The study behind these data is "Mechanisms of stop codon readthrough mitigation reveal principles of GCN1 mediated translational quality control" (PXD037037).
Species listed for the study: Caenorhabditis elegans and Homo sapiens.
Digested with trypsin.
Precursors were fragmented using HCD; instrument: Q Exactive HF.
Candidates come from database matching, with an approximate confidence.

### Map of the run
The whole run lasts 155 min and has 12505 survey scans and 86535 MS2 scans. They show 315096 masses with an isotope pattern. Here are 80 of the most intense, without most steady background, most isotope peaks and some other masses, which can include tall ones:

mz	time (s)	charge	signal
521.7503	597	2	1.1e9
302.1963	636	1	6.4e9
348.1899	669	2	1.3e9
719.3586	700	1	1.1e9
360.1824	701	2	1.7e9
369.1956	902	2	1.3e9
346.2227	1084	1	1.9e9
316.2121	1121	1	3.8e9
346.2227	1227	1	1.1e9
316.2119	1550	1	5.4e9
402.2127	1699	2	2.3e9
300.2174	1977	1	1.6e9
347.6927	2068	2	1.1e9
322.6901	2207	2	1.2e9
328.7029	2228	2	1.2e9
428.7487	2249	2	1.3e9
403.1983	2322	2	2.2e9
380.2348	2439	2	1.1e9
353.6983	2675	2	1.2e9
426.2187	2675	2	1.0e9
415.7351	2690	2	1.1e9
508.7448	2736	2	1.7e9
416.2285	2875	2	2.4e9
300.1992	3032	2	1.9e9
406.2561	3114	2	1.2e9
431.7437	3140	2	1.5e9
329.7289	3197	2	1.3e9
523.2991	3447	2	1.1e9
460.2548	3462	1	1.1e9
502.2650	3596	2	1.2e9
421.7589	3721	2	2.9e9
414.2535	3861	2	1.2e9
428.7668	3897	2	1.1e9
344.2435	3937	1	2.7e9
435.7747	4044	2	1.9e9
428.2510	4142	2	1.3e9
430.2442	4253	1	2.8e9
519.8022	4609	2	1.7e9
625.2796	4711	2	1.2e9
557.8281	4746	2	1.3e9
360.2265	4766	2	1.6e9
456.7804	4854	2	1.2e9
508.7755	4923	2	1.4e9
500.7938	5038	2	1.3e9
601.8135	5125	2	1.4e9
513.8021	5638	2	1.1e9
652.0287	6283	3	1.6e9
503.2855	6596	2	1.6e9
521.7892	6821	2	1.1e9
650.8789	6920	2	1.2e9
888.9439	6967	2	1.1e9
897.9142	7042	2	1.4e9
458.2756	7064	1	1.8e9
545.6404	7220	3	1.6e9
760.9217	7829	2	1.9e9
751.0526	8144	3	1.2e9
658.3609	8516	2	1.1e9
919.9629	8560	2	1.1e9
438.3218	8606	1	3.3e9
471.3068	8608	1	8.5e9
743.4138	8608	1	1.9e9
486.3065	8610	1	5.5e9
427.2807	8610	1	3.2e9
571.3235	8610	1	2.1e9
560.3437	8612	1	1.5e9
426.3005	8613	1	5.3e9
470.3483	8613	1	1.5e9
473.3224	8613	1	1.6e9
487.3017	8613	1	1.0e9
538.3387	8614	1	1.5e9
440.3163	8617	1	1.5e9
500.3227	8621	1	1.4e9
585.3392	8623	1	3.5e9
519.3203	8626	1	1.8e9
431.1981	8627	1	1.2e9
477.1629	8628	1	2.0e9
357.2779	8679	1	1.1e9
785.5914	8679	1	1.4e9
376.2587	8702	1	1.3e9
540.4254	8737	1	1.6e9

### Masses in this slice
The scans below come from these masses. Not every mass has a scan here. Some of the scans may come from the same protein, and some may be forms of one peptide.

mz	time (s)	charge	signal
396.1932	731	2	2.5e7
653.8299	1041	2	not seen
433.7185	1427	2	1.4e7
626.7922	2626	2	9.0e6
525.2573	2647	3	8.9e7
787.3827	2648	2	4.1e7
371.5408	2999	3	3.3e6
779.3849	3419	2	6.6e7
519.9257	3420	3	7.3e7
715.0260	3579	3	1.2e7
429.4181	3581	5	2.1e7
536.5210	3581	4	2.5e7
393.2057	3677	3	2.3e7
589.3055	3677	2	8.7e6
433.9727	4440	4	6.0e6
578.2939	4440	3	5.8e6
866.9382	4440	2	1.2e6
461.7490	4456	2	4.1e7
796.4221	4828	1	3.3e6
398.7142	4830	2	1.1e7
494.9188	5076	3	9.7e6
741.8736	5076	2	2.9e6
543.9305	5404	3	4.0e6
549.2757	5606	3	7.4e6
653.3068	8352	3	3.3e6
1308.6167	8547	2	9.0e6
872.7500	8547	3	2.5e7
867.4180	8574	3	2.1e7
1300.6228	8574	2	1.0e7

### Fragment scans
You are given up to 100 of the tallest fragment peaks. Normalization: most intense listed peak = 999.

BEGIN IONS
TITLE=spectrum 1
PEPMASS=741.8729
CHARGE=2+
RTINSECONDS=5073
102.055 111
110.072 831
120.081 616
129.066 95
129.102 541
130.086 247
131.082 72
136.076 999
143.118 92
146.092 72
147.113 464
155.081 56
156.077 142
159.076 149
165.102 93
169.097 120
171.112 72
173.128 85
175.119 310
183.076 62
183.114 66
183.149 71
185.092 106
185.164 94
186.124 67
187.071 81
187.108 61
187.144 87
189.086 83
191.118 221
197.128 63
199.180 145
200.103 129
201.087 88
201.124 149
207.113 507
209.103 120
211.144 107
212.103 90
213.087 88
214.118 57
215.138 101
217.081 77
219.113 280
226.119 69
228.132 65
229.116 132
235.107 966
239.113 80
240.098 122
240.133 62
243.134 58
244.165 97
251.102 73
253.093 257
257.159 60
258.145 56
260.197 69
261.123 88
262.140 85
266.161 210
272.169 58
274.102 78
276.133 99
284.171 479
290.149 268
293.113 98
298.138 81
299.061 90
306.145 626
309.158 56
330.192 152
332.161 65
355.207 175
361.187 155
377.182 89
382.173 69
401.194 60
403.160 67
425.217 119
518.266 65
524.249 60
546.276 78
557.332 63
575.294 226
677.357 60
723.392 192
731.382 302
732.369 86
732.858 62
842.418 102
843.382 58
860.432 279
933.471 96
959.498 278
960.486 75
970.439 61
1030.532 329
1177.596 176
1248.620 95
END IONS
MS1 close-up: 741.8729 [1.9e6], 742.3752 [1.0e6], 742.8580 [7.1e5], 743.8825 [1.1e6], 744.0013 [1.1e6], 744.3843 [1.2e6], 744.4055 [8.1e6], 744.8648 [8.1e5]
Fragment matches:
mz,ion
102.055,immonium E
110.072,immonium H
120.081,immonium F
129.102,y1-H2O
130.086,y1-NH3
136.076,immonium Y
143.118,int AV-CO
147.113,y1
159.076,int EG-CO
171.112,int AV
187.071,int EG
191.118,int AF-CO
201.124,int VE-CO
207.113,a2
209.103,int AH
214.118,int GVG
219.113,int AF
229.116,int VE
235.107,b2
266.161,y2-H2O
284.171,y2
290.149,int AAF
306.145,b3
355.207,y3
361.187,int AAFA
377.182,int GVGY
518.266,y4
524.249,b5
575.294,y5
731.382,y7
732.858,parent-H2O 2+
842.418,y8-H2O
860.432,y8
959.498,y9
1030.532,y10
1177.596,y11
1248.620,y12
Match: YAAFAVEGVGYAHK
Estimated confidence: 0.99

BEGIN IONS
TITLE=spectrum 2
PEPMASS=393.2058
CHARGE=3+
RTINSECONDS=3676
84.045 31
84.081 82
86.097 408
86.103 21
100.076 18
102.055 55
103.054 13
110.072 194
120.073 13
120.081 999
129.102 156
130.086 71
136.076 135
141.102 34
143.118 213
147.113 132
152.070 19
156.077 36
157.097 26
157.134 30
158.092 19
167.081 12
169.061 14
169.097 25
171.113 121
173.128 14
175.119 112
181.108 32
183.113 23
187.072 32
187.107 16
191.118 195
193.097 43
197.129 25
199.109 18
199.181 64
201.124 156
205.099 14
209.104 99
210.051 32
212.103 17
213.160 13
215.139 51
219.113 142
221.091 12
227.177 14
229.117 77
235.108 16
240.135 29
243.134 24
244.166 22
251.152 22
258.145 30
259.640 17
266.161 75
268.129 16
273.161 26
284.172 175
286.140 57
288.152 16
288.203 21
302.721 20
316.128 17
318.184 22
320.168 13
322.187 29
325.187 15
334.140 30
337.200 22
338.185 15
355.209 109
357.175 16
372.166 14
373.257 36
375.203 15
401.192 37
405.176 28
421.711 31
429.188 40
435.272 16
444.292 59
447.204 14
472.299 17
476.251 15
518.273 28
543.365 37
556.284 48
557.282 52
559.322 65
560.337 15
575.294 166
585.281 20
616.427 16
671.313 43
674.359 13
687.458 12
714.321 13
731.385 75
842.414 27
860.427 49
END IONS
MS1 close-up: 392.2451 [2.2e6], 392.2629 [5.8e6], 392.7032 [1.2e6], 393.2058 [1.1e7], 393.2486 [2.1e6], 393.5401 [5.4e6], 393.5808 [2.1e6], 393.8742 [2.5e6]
Relative to scan 1, this peptide measures about 305.14 Da lighter. Shared peaks include that scan's y1, y2, y3, y4, y5, y7 and y8. Shifted by that mass: that scan's b5 to 219.113 (b2 here).
Fragment matches:
mz,ion
84.045,immonium E-H2O
84.081,immonium K-NH3
102.055,immonium E
110.072,immonium H
120.081,immonium F
129.102,y1-H2O
130.086,y1-NH3
136.076,immonium Y
143.118,int AV-CO
147.113,y1
157.097,int GV
169.061,int EG-H2O
171.113,int AV
181.108,int AH-CO
187.072,int EG
191.118,a2
193.097,int GY-CO
201.124,int VE-CO
209.104,int AH
219.113,b2
221.091,int GY
229.117,int VE
235.108,int YA
259.640,y4 2+
266.161,y2-H2O
268.129,int VEG-H2O
284.172,y2
286.140,int VEG
288.152,y5 2+
318.184,b3
337.200,y3-H2O
338.185,y3-NH3
355.209,y3
357.175,int AVEG
372.166,int YAH
421.711,y8-H2O 2+
429.188,int GYAH
518.273,y4
575.294,y5
674.359,y6
731.385,y7
842.414,y8-H2O
860.427,y8
Match: FAVEGVGYAHK
Estimated confidence: 0.99

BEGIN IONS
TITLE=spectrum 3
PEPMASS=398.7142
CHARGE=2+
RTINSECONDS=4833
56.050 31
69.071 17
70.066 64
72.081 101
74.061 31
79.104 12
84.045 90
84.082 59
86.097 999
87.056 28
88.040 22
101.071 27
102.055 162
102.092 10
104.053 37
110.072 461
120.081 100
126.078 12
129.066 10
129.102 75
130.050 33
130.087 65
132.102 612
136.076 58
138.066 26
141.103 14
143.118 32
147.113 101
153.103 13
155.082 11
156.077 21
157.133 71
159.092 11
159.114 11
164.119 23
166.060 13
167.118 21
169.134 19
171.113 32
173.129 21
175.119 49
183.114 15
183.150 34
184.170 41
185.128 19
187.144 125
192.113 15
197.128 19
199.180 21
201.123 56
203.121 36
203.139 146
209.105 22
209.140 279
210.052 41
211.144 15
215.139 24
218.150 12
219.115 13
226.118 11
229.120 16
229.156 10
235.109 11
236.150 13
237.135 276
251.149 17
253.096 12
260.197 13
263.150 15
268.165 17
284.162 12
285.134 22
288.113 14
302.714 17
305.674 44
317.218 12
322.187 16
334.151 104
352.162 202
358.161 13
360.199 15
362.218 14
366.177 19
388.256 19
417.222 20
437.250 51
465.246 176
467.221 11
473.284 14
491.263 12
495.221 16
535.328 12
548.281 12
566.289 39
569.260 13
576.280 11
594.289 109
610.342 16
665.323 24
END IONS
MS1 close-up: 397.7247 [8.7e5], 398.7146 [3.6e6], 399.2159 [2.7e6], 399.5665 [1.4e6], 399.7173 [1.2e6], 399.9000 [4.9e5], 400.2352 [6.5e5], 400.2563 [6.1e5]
Fragment matches:
mz,ion
72.081,immonium V
84.045,immonium E-H2O
86.097,immonium L/I
88.040,immonium D
102.055,immonium E
110.072,immonium H
132.102,y1
185.128,y2-H2O
201.123,int DL-CO
203.139,y2
209.140,a2
229.120,int DL
237.135,b2
334.151,b3-H2O
352.162,b3
358.161,int DLE
437.250,a4
465.246,b4
576.280,b5-H2O
594.289,b5
665.323,b6
Match: HVDLEAL
Estimated confidence: 0.95

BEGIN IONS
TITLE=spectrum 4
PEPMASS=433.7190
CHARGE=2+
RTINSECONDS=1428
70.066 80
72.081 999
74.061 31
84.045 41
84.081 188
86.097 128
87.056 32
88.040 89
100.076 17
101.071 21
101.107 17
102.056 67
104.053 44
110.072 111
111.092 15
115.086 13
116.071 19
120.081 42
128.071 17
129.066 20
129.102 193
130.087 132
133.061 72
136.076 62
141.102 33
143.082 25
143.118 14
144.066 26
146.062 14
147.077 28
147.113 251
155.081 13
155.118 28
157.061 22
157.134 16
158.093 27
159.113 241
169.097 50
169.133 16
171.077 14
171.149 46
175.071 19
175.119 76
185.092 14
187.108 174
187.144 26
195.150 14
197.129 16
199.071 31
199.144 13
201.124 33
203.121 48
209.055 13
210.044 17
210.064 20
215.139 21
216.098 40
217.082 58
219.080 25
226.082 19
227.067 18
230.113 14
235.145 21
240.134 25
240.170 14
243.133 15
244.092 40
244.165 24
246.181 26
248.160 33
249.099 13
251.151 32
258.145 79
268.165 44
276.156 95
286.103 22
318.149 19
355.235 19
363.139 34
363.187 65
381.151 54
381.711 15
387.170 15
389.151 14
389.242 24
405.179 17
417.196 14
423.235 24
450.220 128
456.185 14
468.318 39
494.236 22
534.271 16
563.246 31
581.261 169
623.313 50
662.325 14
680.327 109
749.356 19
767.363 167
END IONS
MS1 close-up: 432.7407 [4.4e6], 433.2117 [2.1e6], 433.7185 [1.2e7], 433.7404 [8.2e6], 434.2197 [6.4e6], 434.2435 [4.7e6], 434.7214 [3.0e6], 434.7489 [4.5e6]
Fragment matches:
mz,ion
72.081,immonium V
84.045,immonium E-H2O
84.081,immonium K-NH3
101.107,immonium K
102.056,immonium E
104.053,immonium M
129.102,y1-H2O
130.087,y1-NH3
147.077,int SS-CO
147.113,y1
157.061,int SS-H2O
159.113,a2
169.097,b2-H2O
175.071,int SS
187.108,b2
199.071,int SE-H2O
217.082,int SE
219.080,int MS
258.145,y2-H2O
268.165,b3-H2O
276.156,y2
318.149,int SVM
363.187,y3
405.179,int SVMS
450.220,y4
563.246,y5-H2O
581.261,y5
662.325,y6-H2O
680.327,y6
749.356,y7-H2O
767.363,y7
Match: VSVMSSEK
Estimated confidence: 0.99

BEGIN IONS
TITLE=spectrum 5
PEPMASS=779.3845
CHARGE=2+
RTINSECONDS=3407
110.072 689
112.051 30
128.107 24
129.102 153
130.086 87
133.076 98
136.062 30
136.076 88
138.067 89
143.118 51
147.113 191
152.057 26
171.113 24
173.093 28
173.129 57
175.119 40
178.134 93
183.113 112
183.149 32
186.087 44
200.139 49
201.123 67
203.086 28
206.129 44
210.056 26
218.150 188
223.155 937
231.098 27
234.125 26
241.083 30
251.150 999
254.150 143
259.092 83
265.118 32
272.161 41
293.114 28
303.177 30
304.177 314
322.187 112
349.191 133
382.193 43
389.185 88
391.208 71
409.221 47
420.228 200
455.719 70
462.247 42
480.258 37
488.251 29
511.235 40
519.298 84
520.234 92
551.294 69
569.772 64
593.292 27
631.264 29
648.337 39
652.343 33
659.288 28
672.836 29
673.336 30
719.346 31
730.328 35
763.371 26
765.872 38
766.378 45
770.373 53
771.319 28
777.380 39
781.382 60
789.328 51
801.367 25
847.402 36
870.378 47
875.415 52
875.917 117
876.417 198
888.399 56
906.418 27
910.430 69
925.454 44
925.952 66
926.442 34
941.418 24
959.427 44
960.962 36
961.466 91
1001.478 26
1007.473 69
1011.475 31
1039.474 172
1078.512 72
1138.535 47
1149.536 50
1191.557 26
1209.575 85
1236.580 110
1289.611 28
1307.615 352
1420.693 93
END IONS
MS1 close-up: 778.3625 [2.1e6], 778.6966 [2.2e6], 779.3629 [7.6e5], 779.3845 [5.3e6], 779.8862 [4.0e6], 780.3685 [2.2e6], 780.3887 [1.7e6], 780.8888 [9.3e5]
Fragment matches:
mz,ion
110.072,immonium H
129.102,y1-H2O
130.086,y1-NH3
143.118,int VA-CO
147.113,y1
171.113,int VA
173.093,int AT
200.139,y2-H2O
201.123,y2-NH3
203.086,int AM
218.150,y2
223.155,a2
231.098,int TE
241.083,int EE-H2O
251.150,b2
254.150,int LAS-H2O
259.092,int EE
272.161,int LAS
304.177,b3-H2O
322.187,b3
349.191,y3
382.193,b8-H2O 2+
391.208,b4-H2O
409.221,b4
420.228,y4
455.719,b9 2+
462.247,b5-H2O
480.258,b5
511.235,b10-H2O 2+
519.298,y5
520.234,b10 2+
551.294,b6
569.772,b11 2+
648.337,y6
652.343,b7
763.371,b8-H2O
770.373,parent-H2O 2+
777.380,y7
781.382,b8
906.418,y8
910.430,b9
1007.473,y9
1011.475,a10
1039.474,b10
1078.512,y10
1138.535,b11
1149.536,y11
1191.557,b12-H2O
1209.575,b12
1236.580,y12
1289.611,y13-H2O
1307.615,y13
1420.693,y14
Match: HLASAATEEEVAMAK
Estimated confidence: 0.99

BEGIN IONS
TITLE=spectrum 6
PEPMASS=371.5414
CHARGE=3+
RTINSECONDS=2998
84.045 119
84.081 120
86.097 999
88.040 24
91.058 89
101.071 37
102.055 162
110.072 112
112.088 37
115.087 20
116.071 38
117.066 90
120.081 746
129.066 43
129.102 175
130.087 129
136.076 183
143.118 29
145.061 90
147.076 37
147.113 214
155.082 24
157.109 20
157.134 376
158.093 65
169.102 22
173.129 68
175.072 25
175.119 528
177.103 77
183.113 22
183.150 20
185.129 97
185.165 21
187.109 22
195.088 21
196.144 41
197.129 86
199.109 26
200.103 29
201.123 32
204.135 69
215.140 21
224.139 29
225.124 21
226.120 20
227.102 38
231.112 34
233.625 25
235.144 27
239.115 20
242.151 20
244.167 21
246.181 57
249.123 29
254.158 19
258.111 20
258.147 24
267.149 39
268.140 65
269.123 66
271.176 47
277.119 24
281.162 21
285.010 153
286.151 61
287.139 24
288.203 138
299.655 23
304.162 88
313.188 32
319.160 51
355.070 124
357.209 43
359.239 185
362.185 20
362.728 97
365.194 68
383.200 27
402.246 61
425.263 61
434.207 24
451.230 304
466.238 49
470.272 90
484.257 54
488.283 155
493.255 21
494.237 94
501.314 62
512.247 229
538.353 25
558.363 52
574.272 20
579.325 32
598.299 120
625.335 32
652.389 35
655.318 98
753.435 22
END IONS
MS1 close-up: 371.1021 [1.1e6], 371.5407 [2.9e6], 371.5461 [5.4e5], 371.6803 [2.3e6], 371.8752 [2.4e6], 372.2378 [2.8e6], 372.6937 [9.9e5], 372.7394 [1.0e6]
Fragment matches:
mz,ion
84.045,immonium E-H2O
86.097,immonium L/I
102.055,a1
112.088,immonium R-NH3
157.109,y1-H2O
158.093,y1-NH3
175.119,y1
268.140,b2-H2O
269.123,b2-NH3
271.176,y2-NH3
286.151,b2
288.203,y2
304.162,b5-H2O 2+
359.239,y3
365.194,b3-H2O
383.200,b3
470.272,y4-H2O
488.283,y4
494.237,b4-H2O
512.247,b4
625.335,b5
Match: ERPEIEALR
Estimated confidence: 0.99

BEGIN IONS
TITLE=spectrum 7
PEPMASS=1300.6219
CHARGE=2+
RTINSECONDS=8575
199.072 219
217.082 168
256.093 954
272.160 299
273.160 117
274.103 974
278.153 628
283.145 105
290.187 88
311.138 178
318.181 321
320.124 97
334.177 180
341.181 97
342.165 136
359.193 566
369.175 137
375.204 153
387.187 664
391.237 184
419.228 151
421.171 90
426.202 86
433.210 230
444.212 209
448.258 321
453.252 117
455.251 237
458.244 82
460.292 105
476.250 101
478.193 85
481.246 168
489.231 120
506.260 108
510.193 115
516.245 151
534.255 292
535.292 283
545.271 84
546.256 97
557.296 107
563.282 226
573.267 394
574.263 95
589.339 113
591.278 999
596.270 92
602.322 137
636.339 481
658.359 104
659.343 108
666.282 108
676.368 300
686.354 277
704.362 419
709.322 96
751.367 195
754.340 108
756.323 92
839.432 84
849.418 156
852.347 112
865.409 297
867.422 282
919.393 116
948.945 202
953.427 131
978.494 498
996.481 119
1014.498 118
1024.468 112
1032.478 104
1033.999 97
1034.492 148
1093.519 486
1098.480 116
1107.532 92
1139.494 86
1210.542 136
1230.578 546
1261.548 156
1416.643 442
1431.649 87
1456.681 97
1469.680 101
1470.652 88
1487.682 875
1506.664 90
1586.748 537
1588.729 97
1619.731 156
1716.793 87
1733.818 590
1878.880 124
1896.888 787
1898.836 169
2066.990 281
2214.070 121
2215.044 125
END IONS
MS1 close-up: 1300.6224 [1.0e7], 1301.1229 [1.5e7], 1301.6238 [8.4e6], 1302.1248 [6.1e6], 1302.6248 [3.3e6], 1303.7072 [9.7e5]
Fragment matches:
mz,ion
199.072,b2-H2O
217.082,b2
256.093,b3-H2O
272.160,int TGL
274.103,b3
278.153,y2
283.145,int YF-CO
311.138,int YF
318.181,int GLF
334.177,int GIY
359.193,a4
369.175,b4-H2O
375.204,int GLFG
387.187,b4
391.237,y3
419.228,int TGLF
433.210,int FVAD
444.212,int LNDT
448.258,y4
481.246,int FGIY
506.260,a5
516.245,b5-H2O
534.255,b5
535.292,y5
563.282,a6
573.267,b6-H2O
591.278,b6
636.339,y6
676.368,a7
686.354,b7-H2O
704.362,b7
751.367,y7
839.432,a8
849.418,b8-H2O
865.409,y8
867.422,b8
948.945,y17 2+
978.494,y9
996.481,b9-H2O
1014.498,b9
1024.468,b19-H2O 2+
1033.999,y19 2+
1034.492,y19 2+ iso1
1093.519,y10
1107.532,y20 2+
1230.578,y11
1416.643,y13
1469.680,y14-H2O
1470.652,y14-NH3
1487.682,y14
1586.748,y15
1716.793,y16-NH3
1733.818,y16
1878.880,y17-H2O
1896.888,y17
2066.990,y19
2214.070,y20
Match: DTGLFGIYFVADAHDLNDTSGIMK
Estimated confidence: 0.99

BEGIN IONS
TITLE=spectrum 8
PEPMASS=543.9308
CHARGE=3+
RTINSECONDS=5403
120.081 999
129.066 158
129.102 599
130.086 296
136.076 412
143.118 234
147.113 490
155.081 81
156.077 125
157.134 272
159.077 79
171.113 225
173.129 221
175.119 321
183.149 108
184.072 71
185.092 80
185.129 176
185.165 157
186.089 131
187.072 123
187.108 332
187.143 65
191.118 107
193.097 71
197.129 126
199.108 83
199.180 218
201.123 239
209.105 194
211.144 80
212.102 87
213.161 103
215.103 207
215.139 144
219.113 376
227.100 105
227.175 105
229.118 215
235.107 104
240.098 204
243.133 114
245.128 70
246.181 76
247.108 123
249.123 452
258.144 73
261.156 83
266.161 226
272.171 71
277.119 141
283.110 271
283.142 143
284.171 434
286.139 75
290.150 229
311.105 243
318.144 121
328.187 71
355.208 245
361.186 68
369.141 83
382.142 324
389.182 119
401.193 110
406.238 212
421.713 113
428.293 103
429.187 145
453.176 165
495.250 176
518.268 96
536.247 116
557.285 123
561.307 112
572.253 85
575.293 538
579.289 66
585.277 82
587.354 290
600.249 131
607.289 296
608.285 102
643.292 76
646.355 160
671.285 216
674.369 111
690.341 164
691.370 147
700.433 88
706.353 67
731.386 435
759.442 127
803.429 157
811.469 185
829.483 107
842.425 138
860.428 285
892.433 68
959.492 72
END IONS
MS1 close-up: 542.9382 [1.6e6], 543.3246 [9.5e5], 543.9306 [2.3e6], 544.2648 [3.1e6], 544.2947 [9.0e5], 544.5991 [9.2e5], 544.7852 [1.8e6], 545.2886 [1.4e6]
Compared with scan 1, this peptide measures about 147.04 Da heavier. Shared peaks include scan 1's y1, y2, y3, y4, y5, y7, y8 and y9. Shifted by that mass: scan 1's b2 to 382.142 (b3 here), b3 to 453.176 (b4 here), b5 to 671.285 (b6 here).
Fragment matches:
mz,ion
120.081,immonium F
129.102,y1-H2O
130.086,y1-NH3
136.076,immonium Y
147.113,y1
247.108,b2-CH4SO
266.161,y2-H2O
283.110,a2
284.171,y2
286.139,int VEG
290.150,int AAF
311.105,b2
318.144,b3-CH4SO
355.208,y3
361.186,int AAFA
382.142,b3
389.182,b4-CH4SO
421.713,y8-H2O 2+
429.187,int GYAH
453.176,b4
518.268,y4
536.247,b5-CH4SO
572.253,a5
575.293,y5
600.249,b5
607.289,b6-CH4SO
643.292,a6
671.285,b6
674.369,y6
706.353,b7-CH4SO
731.386,y7
860.428,y8
959.492,y9
Match: M(+15.99)YAAFAVEGVGYAHK
Estimated confidence: 0.99

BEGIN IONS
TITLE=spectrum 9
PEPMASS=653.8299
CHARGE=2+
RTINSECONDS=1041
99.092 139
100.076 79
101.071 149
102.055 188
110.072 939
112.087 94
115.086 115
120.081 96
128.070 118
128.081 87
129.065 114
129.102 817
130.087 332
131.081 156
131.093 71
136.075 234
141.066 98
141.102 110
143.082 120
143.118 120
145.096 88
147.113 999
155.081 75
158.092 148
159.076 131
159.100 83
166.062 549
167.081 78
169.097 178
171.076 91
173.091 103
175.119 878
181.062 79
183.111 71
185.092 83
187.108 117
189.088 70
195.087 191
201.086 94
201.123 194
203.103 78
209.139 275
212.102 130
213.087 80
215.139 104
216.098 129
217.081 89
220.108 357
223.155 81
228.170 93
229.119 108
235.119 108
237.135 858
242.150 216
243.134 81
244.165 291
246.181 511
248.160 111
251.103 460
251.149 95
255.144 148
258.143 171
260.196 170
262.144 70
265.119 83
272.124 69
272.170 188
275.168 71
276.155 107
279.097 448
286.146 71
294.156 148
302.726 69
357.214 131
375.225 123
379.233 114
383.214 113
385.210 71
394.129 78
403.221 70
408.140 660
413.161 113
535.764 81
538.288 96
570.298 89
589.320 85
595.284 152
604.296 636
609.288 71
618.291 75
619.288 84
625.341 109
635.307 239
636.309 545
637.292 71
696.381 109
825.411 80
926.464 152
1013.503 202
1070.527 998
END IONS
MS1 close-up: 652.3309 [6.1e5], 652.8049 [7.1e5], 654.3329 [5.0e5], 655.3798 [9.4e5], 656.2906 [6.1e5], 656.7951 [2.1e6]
Fragment matches:
mz,ion
102.055,immonium E
110.072,immonium H
112.087,immonium R-NH3
158.092,y1-NH3
175.119,y1
209.139,a2
237.135,b2
294.156,b3
383.214,y3
385.210,int ALEA
535.764,y10 2+
595.284,y11-H2O 2+
604.296,y11 2+
625.341,y5
696.381,y6
825.411,y7
926.464,y8
1013.503,y9
1070.527,y10
Match: VHGSTEALEAHR
Estimated confidence: 0.99

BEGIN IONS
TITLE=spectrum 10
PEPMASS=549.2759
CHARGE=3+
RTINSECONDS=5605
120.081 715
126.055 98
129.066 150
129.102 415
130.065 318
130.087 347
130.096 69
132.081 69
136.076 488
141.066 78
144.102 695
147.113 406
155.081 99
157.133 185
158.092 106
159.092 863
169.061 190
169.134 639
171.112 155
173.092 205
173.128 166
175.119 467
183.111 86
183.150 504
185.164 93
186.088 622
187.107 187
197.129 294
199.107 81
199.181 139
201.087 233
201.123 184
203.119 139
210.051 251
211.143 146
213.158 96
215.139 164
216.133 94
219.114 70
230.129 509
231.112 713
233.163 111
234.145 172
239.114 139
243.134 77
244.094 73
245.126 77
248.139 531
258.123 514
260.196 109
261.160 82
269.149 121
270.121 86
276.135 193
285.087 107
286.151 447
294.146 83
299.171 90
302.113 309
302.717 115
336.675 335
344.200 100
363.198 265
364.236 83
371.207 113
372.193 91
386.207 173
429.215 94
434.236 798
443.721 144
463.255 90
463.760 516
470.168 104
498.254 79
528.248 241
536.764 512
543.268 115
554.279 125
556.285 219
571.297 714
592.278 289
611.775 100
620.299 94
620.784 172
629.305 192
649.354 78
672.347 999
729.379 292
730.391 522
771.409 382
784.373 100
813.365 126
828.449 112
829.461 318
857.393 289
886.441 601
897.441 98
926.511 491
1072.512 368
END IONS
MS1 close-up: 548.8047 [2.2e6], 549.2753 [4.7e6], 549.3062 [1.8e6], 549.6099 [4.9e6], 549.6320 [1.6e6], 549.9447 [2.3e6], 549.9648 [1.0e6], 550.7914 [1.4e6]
Fragment matches:
mz,ion
120.081,immonium F
155.081,int AT-H2O
158.092,y1-NH3
159.092,immonium W
171.112,int IG
173.092,int AT
173.128,int VT-CO
175.119,y1
183.111,int VT-H2O
186.088,int GQ
201.123,int VT
233.163,int FI-CO
239.114,int TH
245.126,y2-NH3
248.139,a2
258.123,b2-H2O
261.160,int FI
276.135,b2
286.151,y5 2+
299.171,int IGQ
302.113,int WD
336.675,y6 2+
363.198,y3
371.207,b3-H2O
372.193,b3-NH3
386.207,y7 2+
429.215,b4-NH3
434.236,y4
443.721,y8 2+
528.248,y9-NH3 2+
536.764,y9 2+
543.268,parent-H2O 3+
556.285,b5-H2O
571.297,y5
592.278,y10-NH3 2+
620.299,y11-H2O 2+
620.784,y11-NH3 2+
629.305,y11 2+
672.347,y6
771.409,y7
857.393,b7-H2O
886.441,y8
1072.512,y9
Match: QFIGQWDVTHATSR
Estimated confidence: 0.99

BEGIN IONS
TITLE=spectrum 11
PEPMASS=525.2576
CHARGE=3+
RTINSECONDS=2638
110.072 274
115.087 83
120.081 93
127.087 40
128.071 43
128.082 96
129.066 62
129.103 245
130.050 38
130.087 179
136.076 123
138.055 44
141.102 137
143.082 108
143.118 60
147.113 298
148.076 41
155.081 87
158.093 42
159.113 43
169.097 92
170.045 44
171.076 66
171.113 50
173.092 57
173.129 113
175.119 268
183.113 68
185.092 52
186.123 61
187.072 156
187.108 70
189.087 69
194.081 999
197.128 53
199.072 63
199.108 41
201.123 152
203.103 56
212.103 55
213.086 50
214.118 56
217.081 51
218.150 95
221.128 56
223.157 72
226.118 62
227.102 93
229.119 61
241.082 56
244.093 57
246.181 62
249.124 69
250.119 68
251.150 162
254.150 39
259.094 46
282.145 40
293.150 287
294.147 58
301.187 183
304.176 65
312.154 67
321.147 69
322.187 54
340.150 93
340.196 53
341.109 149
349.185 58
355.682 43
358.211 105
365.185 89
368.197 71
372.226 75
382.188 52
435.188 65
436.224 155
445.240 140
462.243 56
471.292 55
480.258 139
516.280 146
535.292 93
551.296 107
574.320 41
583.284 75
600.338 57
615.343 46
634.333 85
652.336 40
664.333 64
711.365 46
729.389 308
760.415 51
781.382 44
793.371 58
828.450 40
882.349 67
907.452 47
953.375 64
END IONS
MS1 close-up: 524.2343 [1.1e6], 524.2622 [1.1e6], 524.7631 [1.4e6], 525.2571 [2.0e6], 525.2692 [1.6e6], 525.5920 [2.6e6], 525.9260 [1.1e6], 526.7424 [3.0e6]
Compared with scan 5, the neutral mass is about 16.00 Da heavier. Recurring here: scan 5's b2, b3, b5, b6, b7, b8, y1 and y2. Moved by the same mass: that scan's y3 to 365.185, y4 to 436.224, y5 to 535.292, y6 to 664.333, y7 to 793.371.
Fragment matches:
mz,ion
110.072,immonium H
129.103,y1-H2O
130.087,y1-NH3
147.113,y1
201.123,y2-NH3
218.150,y2
223.157,a2
251.150,b2
301.187,y3-CH4SO
304.176,b3-H2O
322.187,b3
365.185,y3
372.226,y4-CH4SO
382.188,b8-H2O 2+
436.224,y4
462.243,b5-H2O
471.292,y5-CH4SO
480.258,b5
535.292,y5
551.296,b6
600.338,y6-CH4SO
634.333,b7-H2O
652.336,b7
664.333,y6
781.382,b8
793.371,y7
Match: HLASAATEEEVAM(+15.99)AK
Estimated confidence: 0.99

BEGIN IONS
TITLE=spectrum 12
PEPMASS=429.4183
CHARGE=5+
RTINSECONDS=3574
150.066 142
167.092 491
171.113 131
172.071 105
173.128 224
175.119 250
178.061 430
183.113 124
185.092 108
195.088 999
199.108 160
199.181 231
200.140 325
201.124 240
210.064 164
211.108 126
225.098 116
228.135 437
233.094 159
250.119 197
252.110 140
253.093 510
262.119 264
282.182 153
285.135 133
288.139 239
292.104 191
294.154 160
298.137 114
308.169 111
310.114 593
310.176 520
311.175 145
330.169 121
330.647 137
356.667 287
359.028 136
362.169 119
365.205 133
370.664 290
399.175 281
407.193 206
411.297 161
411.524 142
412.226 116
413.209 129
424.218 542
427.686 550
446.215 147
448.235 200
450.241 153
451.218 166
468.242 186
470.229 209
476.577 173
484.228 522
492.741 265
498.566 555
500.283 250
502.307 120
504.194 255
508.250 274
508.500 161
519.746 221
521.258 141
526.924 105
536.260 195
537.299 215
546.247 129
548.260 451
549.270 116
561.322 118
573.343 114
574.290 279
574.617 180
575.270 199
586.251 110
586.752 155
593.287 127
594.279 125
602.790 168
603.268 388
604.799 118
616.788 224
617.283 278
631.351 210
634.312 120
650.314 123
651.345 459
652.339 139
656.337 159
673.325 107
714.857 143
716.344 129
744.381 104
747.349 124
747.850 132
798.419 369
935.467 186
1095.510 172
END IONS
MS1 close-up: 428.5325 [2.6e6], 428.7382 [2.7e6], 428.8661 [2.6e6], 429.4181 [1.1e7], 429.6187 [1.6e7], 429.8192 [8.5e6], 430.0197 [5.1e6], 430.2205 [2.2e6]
Fragment matches:
mz,ion
171.113,b2
285.135,b8 3+
294.154,int HGV
308.169,b3
310.114,int GHD
310.176,y2
399.175,int HFN
407.193,y3-NH3
424.218,y3
468.242,y7 2+
476.577,y11 3+
484.228,b9 2+
536.260,b14 3+
537.299,y4
574.290,y14 3+
604.799,b11 2+
617.283,b6
634.312,y5-NH3
651.345,y5
673.325,b12 2+
716.344,b7
798.419,y6
935.467,y7
Match: IGHDHGVHNLQHFNINYK
Estimated confidence: 0.99

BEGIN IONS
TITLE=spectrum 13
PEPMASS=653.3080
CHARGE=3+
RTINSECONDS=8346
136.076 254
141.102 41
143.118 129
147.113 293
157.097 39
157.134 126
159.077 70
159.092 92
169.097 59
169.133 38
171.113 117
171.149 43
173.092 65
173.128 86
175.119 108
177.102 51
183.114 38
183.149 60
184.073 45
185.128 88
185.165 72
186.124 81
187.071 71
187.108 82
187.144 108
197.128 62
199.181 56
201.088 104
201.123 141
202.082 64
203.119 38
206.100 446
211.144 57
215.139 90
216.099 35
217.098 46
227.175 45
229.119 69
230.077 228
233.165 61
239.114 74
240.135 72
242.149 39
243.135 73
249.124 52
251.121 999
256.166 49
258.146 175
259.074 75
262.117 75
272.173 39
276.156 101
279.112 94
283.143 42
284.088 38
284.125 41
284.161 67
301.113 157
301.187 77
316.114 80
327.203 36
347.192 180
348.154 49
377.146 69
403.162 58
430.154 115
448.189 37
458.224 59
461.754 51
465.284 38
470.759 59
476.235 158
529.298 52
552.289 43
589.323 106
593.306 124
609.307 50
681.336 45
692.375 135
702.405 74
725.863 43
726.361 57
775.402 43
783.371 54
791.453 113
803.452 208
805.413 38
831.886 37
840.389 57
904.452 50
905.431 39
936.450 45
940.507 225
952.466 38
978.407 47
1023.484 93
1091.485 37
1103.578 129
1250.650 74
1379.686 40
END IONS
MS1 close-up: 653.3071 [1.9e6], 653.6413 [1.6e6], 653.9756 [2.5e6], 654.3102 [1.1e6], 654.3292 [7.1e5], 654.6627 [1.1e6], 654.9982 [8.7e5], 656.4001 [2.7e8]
Fragment matches:
mz,ion
136.076,immonium Y
147.113,y1
251.121,a2
258.146,y2-H2O
276.156,y2
279.112,b2
301.113,int NDA
316.114,int DAE
347.192,y3
348.154,int AEF
377.146,int FND
430.154,int NDAE
458.224,y4-H2O
461.754,y8-H2O 2+
465.284,int HTLI
470.759,y8 2+
476.235,y4
552.289,y9 2+
589.323,y5
681.336,y11-H2O 2+
702.405,y6
725.863,y12 2+
726.361,y12 2+ iso1
783.371,y13 2+
803.452,y7
831.886,y14-NH3 2+
840.389,y14 2+
905.431,y15-NH3 2+
940.507,y8
1103.578,y9
1250.650,y10
1379.686,y11
Match: MFNDAEFYHTLIEAEK
Estimated confidence: 0.99

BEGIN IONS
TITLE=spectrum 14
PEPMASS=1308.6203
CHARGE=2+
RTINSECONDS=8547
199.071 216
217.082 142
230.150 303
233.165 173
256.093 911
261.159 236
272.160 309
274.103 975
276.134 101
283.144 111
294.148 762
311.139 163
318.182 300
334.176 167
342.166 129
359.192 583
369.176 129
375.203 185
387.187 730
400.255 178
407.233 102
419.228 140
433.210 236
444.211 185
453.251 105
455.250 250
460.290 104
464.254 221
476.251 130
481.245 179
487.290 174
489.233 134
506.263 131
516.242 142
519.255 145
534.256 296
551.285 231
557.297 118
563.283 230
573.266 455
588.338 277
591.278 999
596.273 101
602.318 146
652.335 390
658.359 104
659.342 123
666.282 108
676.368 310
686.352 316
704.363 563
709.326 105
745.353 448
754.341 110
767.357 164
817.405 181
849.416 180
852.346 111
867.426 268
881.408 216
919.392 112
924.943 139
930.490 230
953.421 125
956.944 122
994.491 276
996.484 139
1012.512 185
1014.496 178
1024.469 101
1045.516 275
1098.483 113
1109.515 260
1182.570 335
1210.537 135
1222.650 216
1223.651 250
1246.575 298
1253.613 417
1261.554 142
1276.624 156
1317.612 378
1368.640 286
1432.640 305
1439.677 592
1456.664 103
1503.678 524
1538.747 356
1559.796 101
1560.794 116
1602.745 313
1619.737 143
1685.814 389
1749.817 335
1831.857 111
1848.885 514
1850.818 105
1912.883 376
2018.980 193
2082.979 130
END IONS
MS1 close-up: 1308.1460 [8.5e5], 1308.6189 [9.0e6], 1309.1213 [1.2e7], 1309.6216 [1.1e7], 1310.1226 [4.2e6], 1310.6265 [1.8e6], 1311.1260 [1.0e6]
Compared with scan 7, this peptide measures about 16.00 Da heavier. The peaks in common include scan 7's b2, b3, b4, b5, b6, b7, b8 and b9. Shifted by that mass: that scan's y2 to 294.148, y3 to 407.233, y4 to 464.254, y5 to 551.285, y6 to 652.335.
Fragment matches:
mz,ion
199.071,b2-H2O
217.082,b2
230.150,y2-CH4SO
233.165,int LF-CO
256.093,b3-H2O
261.159,int LF
272.160,int TGL
274.103,b3
283.144,int YF-CO
294.148,y2
311.139,int YF
318.182,int GLF
334.176,int GIY
359.192,a4
369.176,b4-H2O
375.203,int GLFG
387.187,b4
400.255,y4-CH4SO
407.233,y3
419.228,int TGLF
433.210,int FVAD
444.211,int LNDT
464.254,y4
481.245,int FGIY
487.290,y5-CH4SO
506.263,a5
516.242,b5-H2O
534.256,b5
551.285,y5
563.283,a6
573.266,b6-H2O
588.338,y6-CH4SO
591.278,b6
652.335,y6
676.368,a7
686.352,b7-H2O
704.363,b7
745.353,b14-H2O 2+
767.357,y7
817.405,y8-CH4SO
849.416,b8-H2O
867.426,b8
881.408,y8
924.943,y17-CH4SO 2+
930.490,y9-CH4SO
956.944,y17 2+
994.491,y9
996.484,b9-H2O
1014.496,b9
1024.469,b19-H2O 2+
1045.516,y10-CH4SO
1109.515,y10
1182.570,y11-CH4SO
1246.575,y11
1253.613,y12-CH4SO
1276.624,parent-CH4SO 2+
1317.612,y12
1368.640,y13-CH4SO
1432.640,y13
1439.677,y14-CH4SO
1503.678,y14
1538.747,y15-CH4SO
1602.745,y15
1685.814,y16-CH4SO
1749.817,y16
1831.857,b17-H2O
1848.885,y17-CH4SO
1912.883,y17
2018.980,y19-CH4SO
2082.979,y19
Match: DTGLFGIYFVADAHDLNDTSGIM(+15.99)K
Estimated confidence: 0.99

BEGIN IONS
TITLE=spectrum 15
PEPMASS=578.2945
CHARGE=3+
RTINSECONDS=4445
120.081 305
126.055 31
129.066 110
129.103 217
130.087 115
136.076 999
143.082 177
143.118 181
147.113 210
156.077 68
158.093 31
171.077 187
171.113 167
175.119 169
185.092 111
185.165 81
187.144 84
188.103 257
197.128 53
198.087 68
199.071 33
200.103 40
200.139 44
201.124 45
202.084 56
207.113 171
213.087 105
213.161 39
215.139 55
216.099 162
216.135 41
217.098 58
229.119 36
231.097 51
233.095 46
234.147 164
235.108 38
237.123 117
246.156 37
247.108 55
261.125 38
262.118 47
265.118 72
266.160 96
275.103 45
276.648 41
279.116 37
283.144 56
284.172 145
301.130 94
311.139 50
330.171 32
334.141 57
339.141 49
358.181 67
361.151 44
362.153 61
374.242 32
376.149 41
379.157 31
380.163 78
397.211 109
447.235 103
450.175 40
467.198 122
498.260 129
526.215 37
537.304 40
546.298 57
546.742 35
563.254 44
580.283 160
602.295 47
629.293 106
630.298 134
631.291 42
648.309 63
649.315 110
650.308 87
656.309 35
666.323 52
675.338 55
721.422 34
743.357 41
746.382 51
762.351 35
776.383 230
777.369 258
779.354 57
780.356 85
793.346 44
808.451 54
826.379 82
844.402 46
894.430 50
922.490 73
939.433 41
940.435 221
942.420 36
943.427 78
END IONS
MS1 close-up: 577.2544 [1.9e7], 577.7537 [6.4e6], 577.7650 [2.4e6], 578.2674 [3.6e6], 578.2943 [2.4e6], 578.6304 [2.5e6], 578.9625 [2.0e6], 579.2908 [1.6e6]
Fragment matches:
mz,ion
129.103,y1-H2O
130.087,y1-NH3
136.076,immonium Y
147.113,y1
202.084,b2
266.160,y2-H2O
284.172,y2
339.141,b3
447.235,y3
450.175,b4-NH3
467.198,b4
546.298,y4
563.254,b5-NH3
580.283,b5
675.338,y5
743.357,b6
776.383,y6
826.379,b7-H2O
844.402,b7
940.435,b8-NH3
Match: SNHQLYTLTEVYHK
Estimated confidence: 0.99

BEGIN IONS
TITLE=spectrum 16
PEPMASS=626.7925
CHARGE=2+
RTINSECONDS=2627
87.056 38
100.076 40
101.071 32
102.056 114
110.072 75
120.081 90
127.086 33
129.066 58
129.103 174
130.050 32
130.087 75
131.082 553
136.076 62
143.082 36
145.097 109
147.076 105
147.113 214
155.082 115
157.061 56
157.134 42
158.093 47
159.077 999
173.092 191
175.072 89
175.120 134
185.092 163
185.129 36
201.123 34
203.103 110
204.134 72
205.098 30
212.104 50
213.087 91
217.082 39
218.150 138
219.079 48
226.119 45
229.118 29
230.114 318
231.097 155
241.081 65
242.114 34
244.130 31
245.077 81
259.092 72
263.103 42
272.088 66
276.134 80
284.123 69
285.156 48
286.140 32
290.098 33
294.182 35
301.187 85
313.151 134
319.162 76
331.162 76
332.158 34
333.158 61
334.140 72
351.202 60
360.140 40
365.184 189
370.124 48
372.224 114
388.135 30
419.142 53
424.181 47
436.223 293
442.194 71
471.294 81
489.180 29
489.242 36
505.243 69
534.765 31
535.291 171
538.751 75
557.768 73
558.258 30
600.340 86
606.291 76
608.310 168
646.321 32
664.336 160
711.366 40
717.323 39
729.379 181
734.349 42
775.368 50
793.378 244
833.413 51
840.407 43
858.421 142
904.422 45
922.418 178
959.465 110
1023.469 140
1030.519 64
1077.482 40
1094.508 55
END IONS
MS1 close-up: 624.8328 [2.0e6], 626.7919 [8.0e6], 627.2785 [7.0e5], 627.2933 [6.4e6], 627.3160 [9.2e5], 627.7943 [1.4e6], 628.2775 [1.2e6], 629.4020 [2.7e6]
Relative to scan 11, the neutral mass is about 321.18 Da lighter. Shared peaks include that scan's y1, y2, y3, y4, y5, y6 and y7. Shifted by that mass: scan 11's b5 to 159.077 (b2 here), b6 to 230.114 (b3 here), b7 to 331.162 (b4 here).
Fragment matches:
mz,ion
102.056,immonium E
129.103,y1-H2O
130.087,y1-NH3
131.082,a2
143.082,int AA
145.097,int AT-CO
147.113,y1
155.082,int AT-H2O
159.077,b2
173.092,int AT
201.123,y2-NH3
203.103,int TE-CO
212.104,b3-H2O
213.087,int TE-H2O
218.150,y2
219.079,int AM(+15.99)
226.119,int AAT-H2O
229.118,int EV
230.114,b3
231.097,int TE
241.081,int EE-H2O
244.130,int AAT
259.092,int EE
301.187,y3-CH4SO
313.151,b4-H2O
331.162,b4
360.140,int TEE
365.184,y3
370.124,int EEE-H2O
372.224,y4-CH4SO
388.135,int EEE
436.223,y4
442.194,b5-H2O
471.294,y5-CH4SO
489.180,int TEEE
535.291,y5
538.751,y10-H2O 2+
600.340,y6-CH4SO
646.321,y6-H2O
664.336,y6
729.379,y7-CH4SO
775.368,y7-H2O
793.378,y7
858.421,y8-CH4SO
922.418,y8
959.465,y9-CH4SO
1023.469,y9
1077.482,y10-NH3
1094.508,y10
Match: SAATEEEVAM(+15.99)AK
Estimated confidence: 0.99

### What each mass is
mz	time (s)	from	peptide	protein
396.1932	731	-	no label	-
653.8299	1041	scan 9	VHGSTEALEAHR	slc-30a9
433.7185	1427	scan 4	VSVMSSEK	C04H5.7
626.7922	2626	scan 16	SAATEEEVAM(+15.99)AK	ucr-1
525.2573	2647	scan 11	HLASAATEEEVAM(+15.99)AK	ucr-1
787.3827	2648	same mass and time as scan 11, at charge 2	HLASAATEEEVAM(+15.99)AK	ucr-1
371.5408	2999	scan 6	ERPEIEALR	Gamma-glutamyltranspeptidase 1 (O18256)
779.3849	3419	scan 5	HLASAATEEEVAMAK	ucr-1
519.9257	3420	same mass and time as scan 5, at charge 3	HLASAATEEEVAMAK	ucr-1
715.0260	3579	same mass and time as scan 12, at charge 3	IGHDHGVHNLQHFNINYK	ucr-1
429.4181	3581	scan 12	IGHDHGVHNLQHFNINYK	ucr-1
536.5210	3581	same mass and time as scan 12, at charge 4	IGHDHGVHNLQHFNINYK	ucr-1
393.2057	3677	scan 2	FAVEGVGYAHK	ucr-1
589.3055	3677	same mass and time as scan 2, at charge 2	FAVEGVGYAHK	ucr-1
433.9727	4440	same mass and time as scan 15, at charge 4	SNHQLYTLTEVYHK	slc-30a9
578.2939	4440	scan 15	SNHQLYTLTEVYHK	slc-30a9
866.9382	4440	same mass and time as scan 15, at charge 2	SNHQLYTLTEVYHK	slc-30a9
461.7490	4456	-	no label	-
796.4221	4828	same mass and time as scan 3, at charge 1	HVDLEAL	slc-30a9
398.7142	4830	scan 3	HVDLEAL	slc-30a9
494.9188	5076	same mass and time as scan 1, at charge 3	YAAFAVEGVGYAHK	ucr-1
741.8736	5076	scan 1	YAAFAVEGVGYAHK	ucr-1
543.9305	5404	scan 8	M(+15.99)YAAFAVEGVGYAHK	ucr-1
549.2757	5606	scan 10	QFIGQWDVTHATSR	ucr-1
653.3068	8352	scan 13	MFNDAEFYHTLIEAEK	Gamma-glutamyltranspeptidase 1 (O18256)
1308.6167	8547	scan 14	DTGLFGIYFVADAHDLNDTSGIM(+15.99)K	ucr-1
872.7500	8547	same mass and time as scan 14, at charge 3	DTGLFGIYFVADAHDLNDTSGIM(+15.99)K	ucr-1
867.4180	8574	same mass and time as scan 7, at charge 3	DTGLFGIYFVADAHDLNDTSGIMK	ucr-1
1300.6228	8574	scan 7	DTGLFGIYFVADAHDLNDTSGIMK	ucr-1

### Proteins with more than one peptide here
- Scans 1, 2, 5, 7, 8, 10, 11, 12, 14 and 16: 8 peptides of Cytochrome b-c1 complex subunit 1, mitochondrial (ucr-1, P98080). These scans cover residues 273-287, 297-310, 320-361 and 369-383 of its 471 residues.
- Scans 3, 9 and 15: 3 peptides of Proton-coupled zinc antiporter SLC30A9, mitochondrial (slc-30a9, Q3V5J4). These scans cover residues 103-116, 120-131 and 489-495 of its 495 residues.
- Scans 6 and 13: 2 peptides of Gamma-glutamyltranspeptidase 1 (CELE_Y7A9A.1, O18256). These scans cover residues 220-228 and 341-356 of its 607 residues.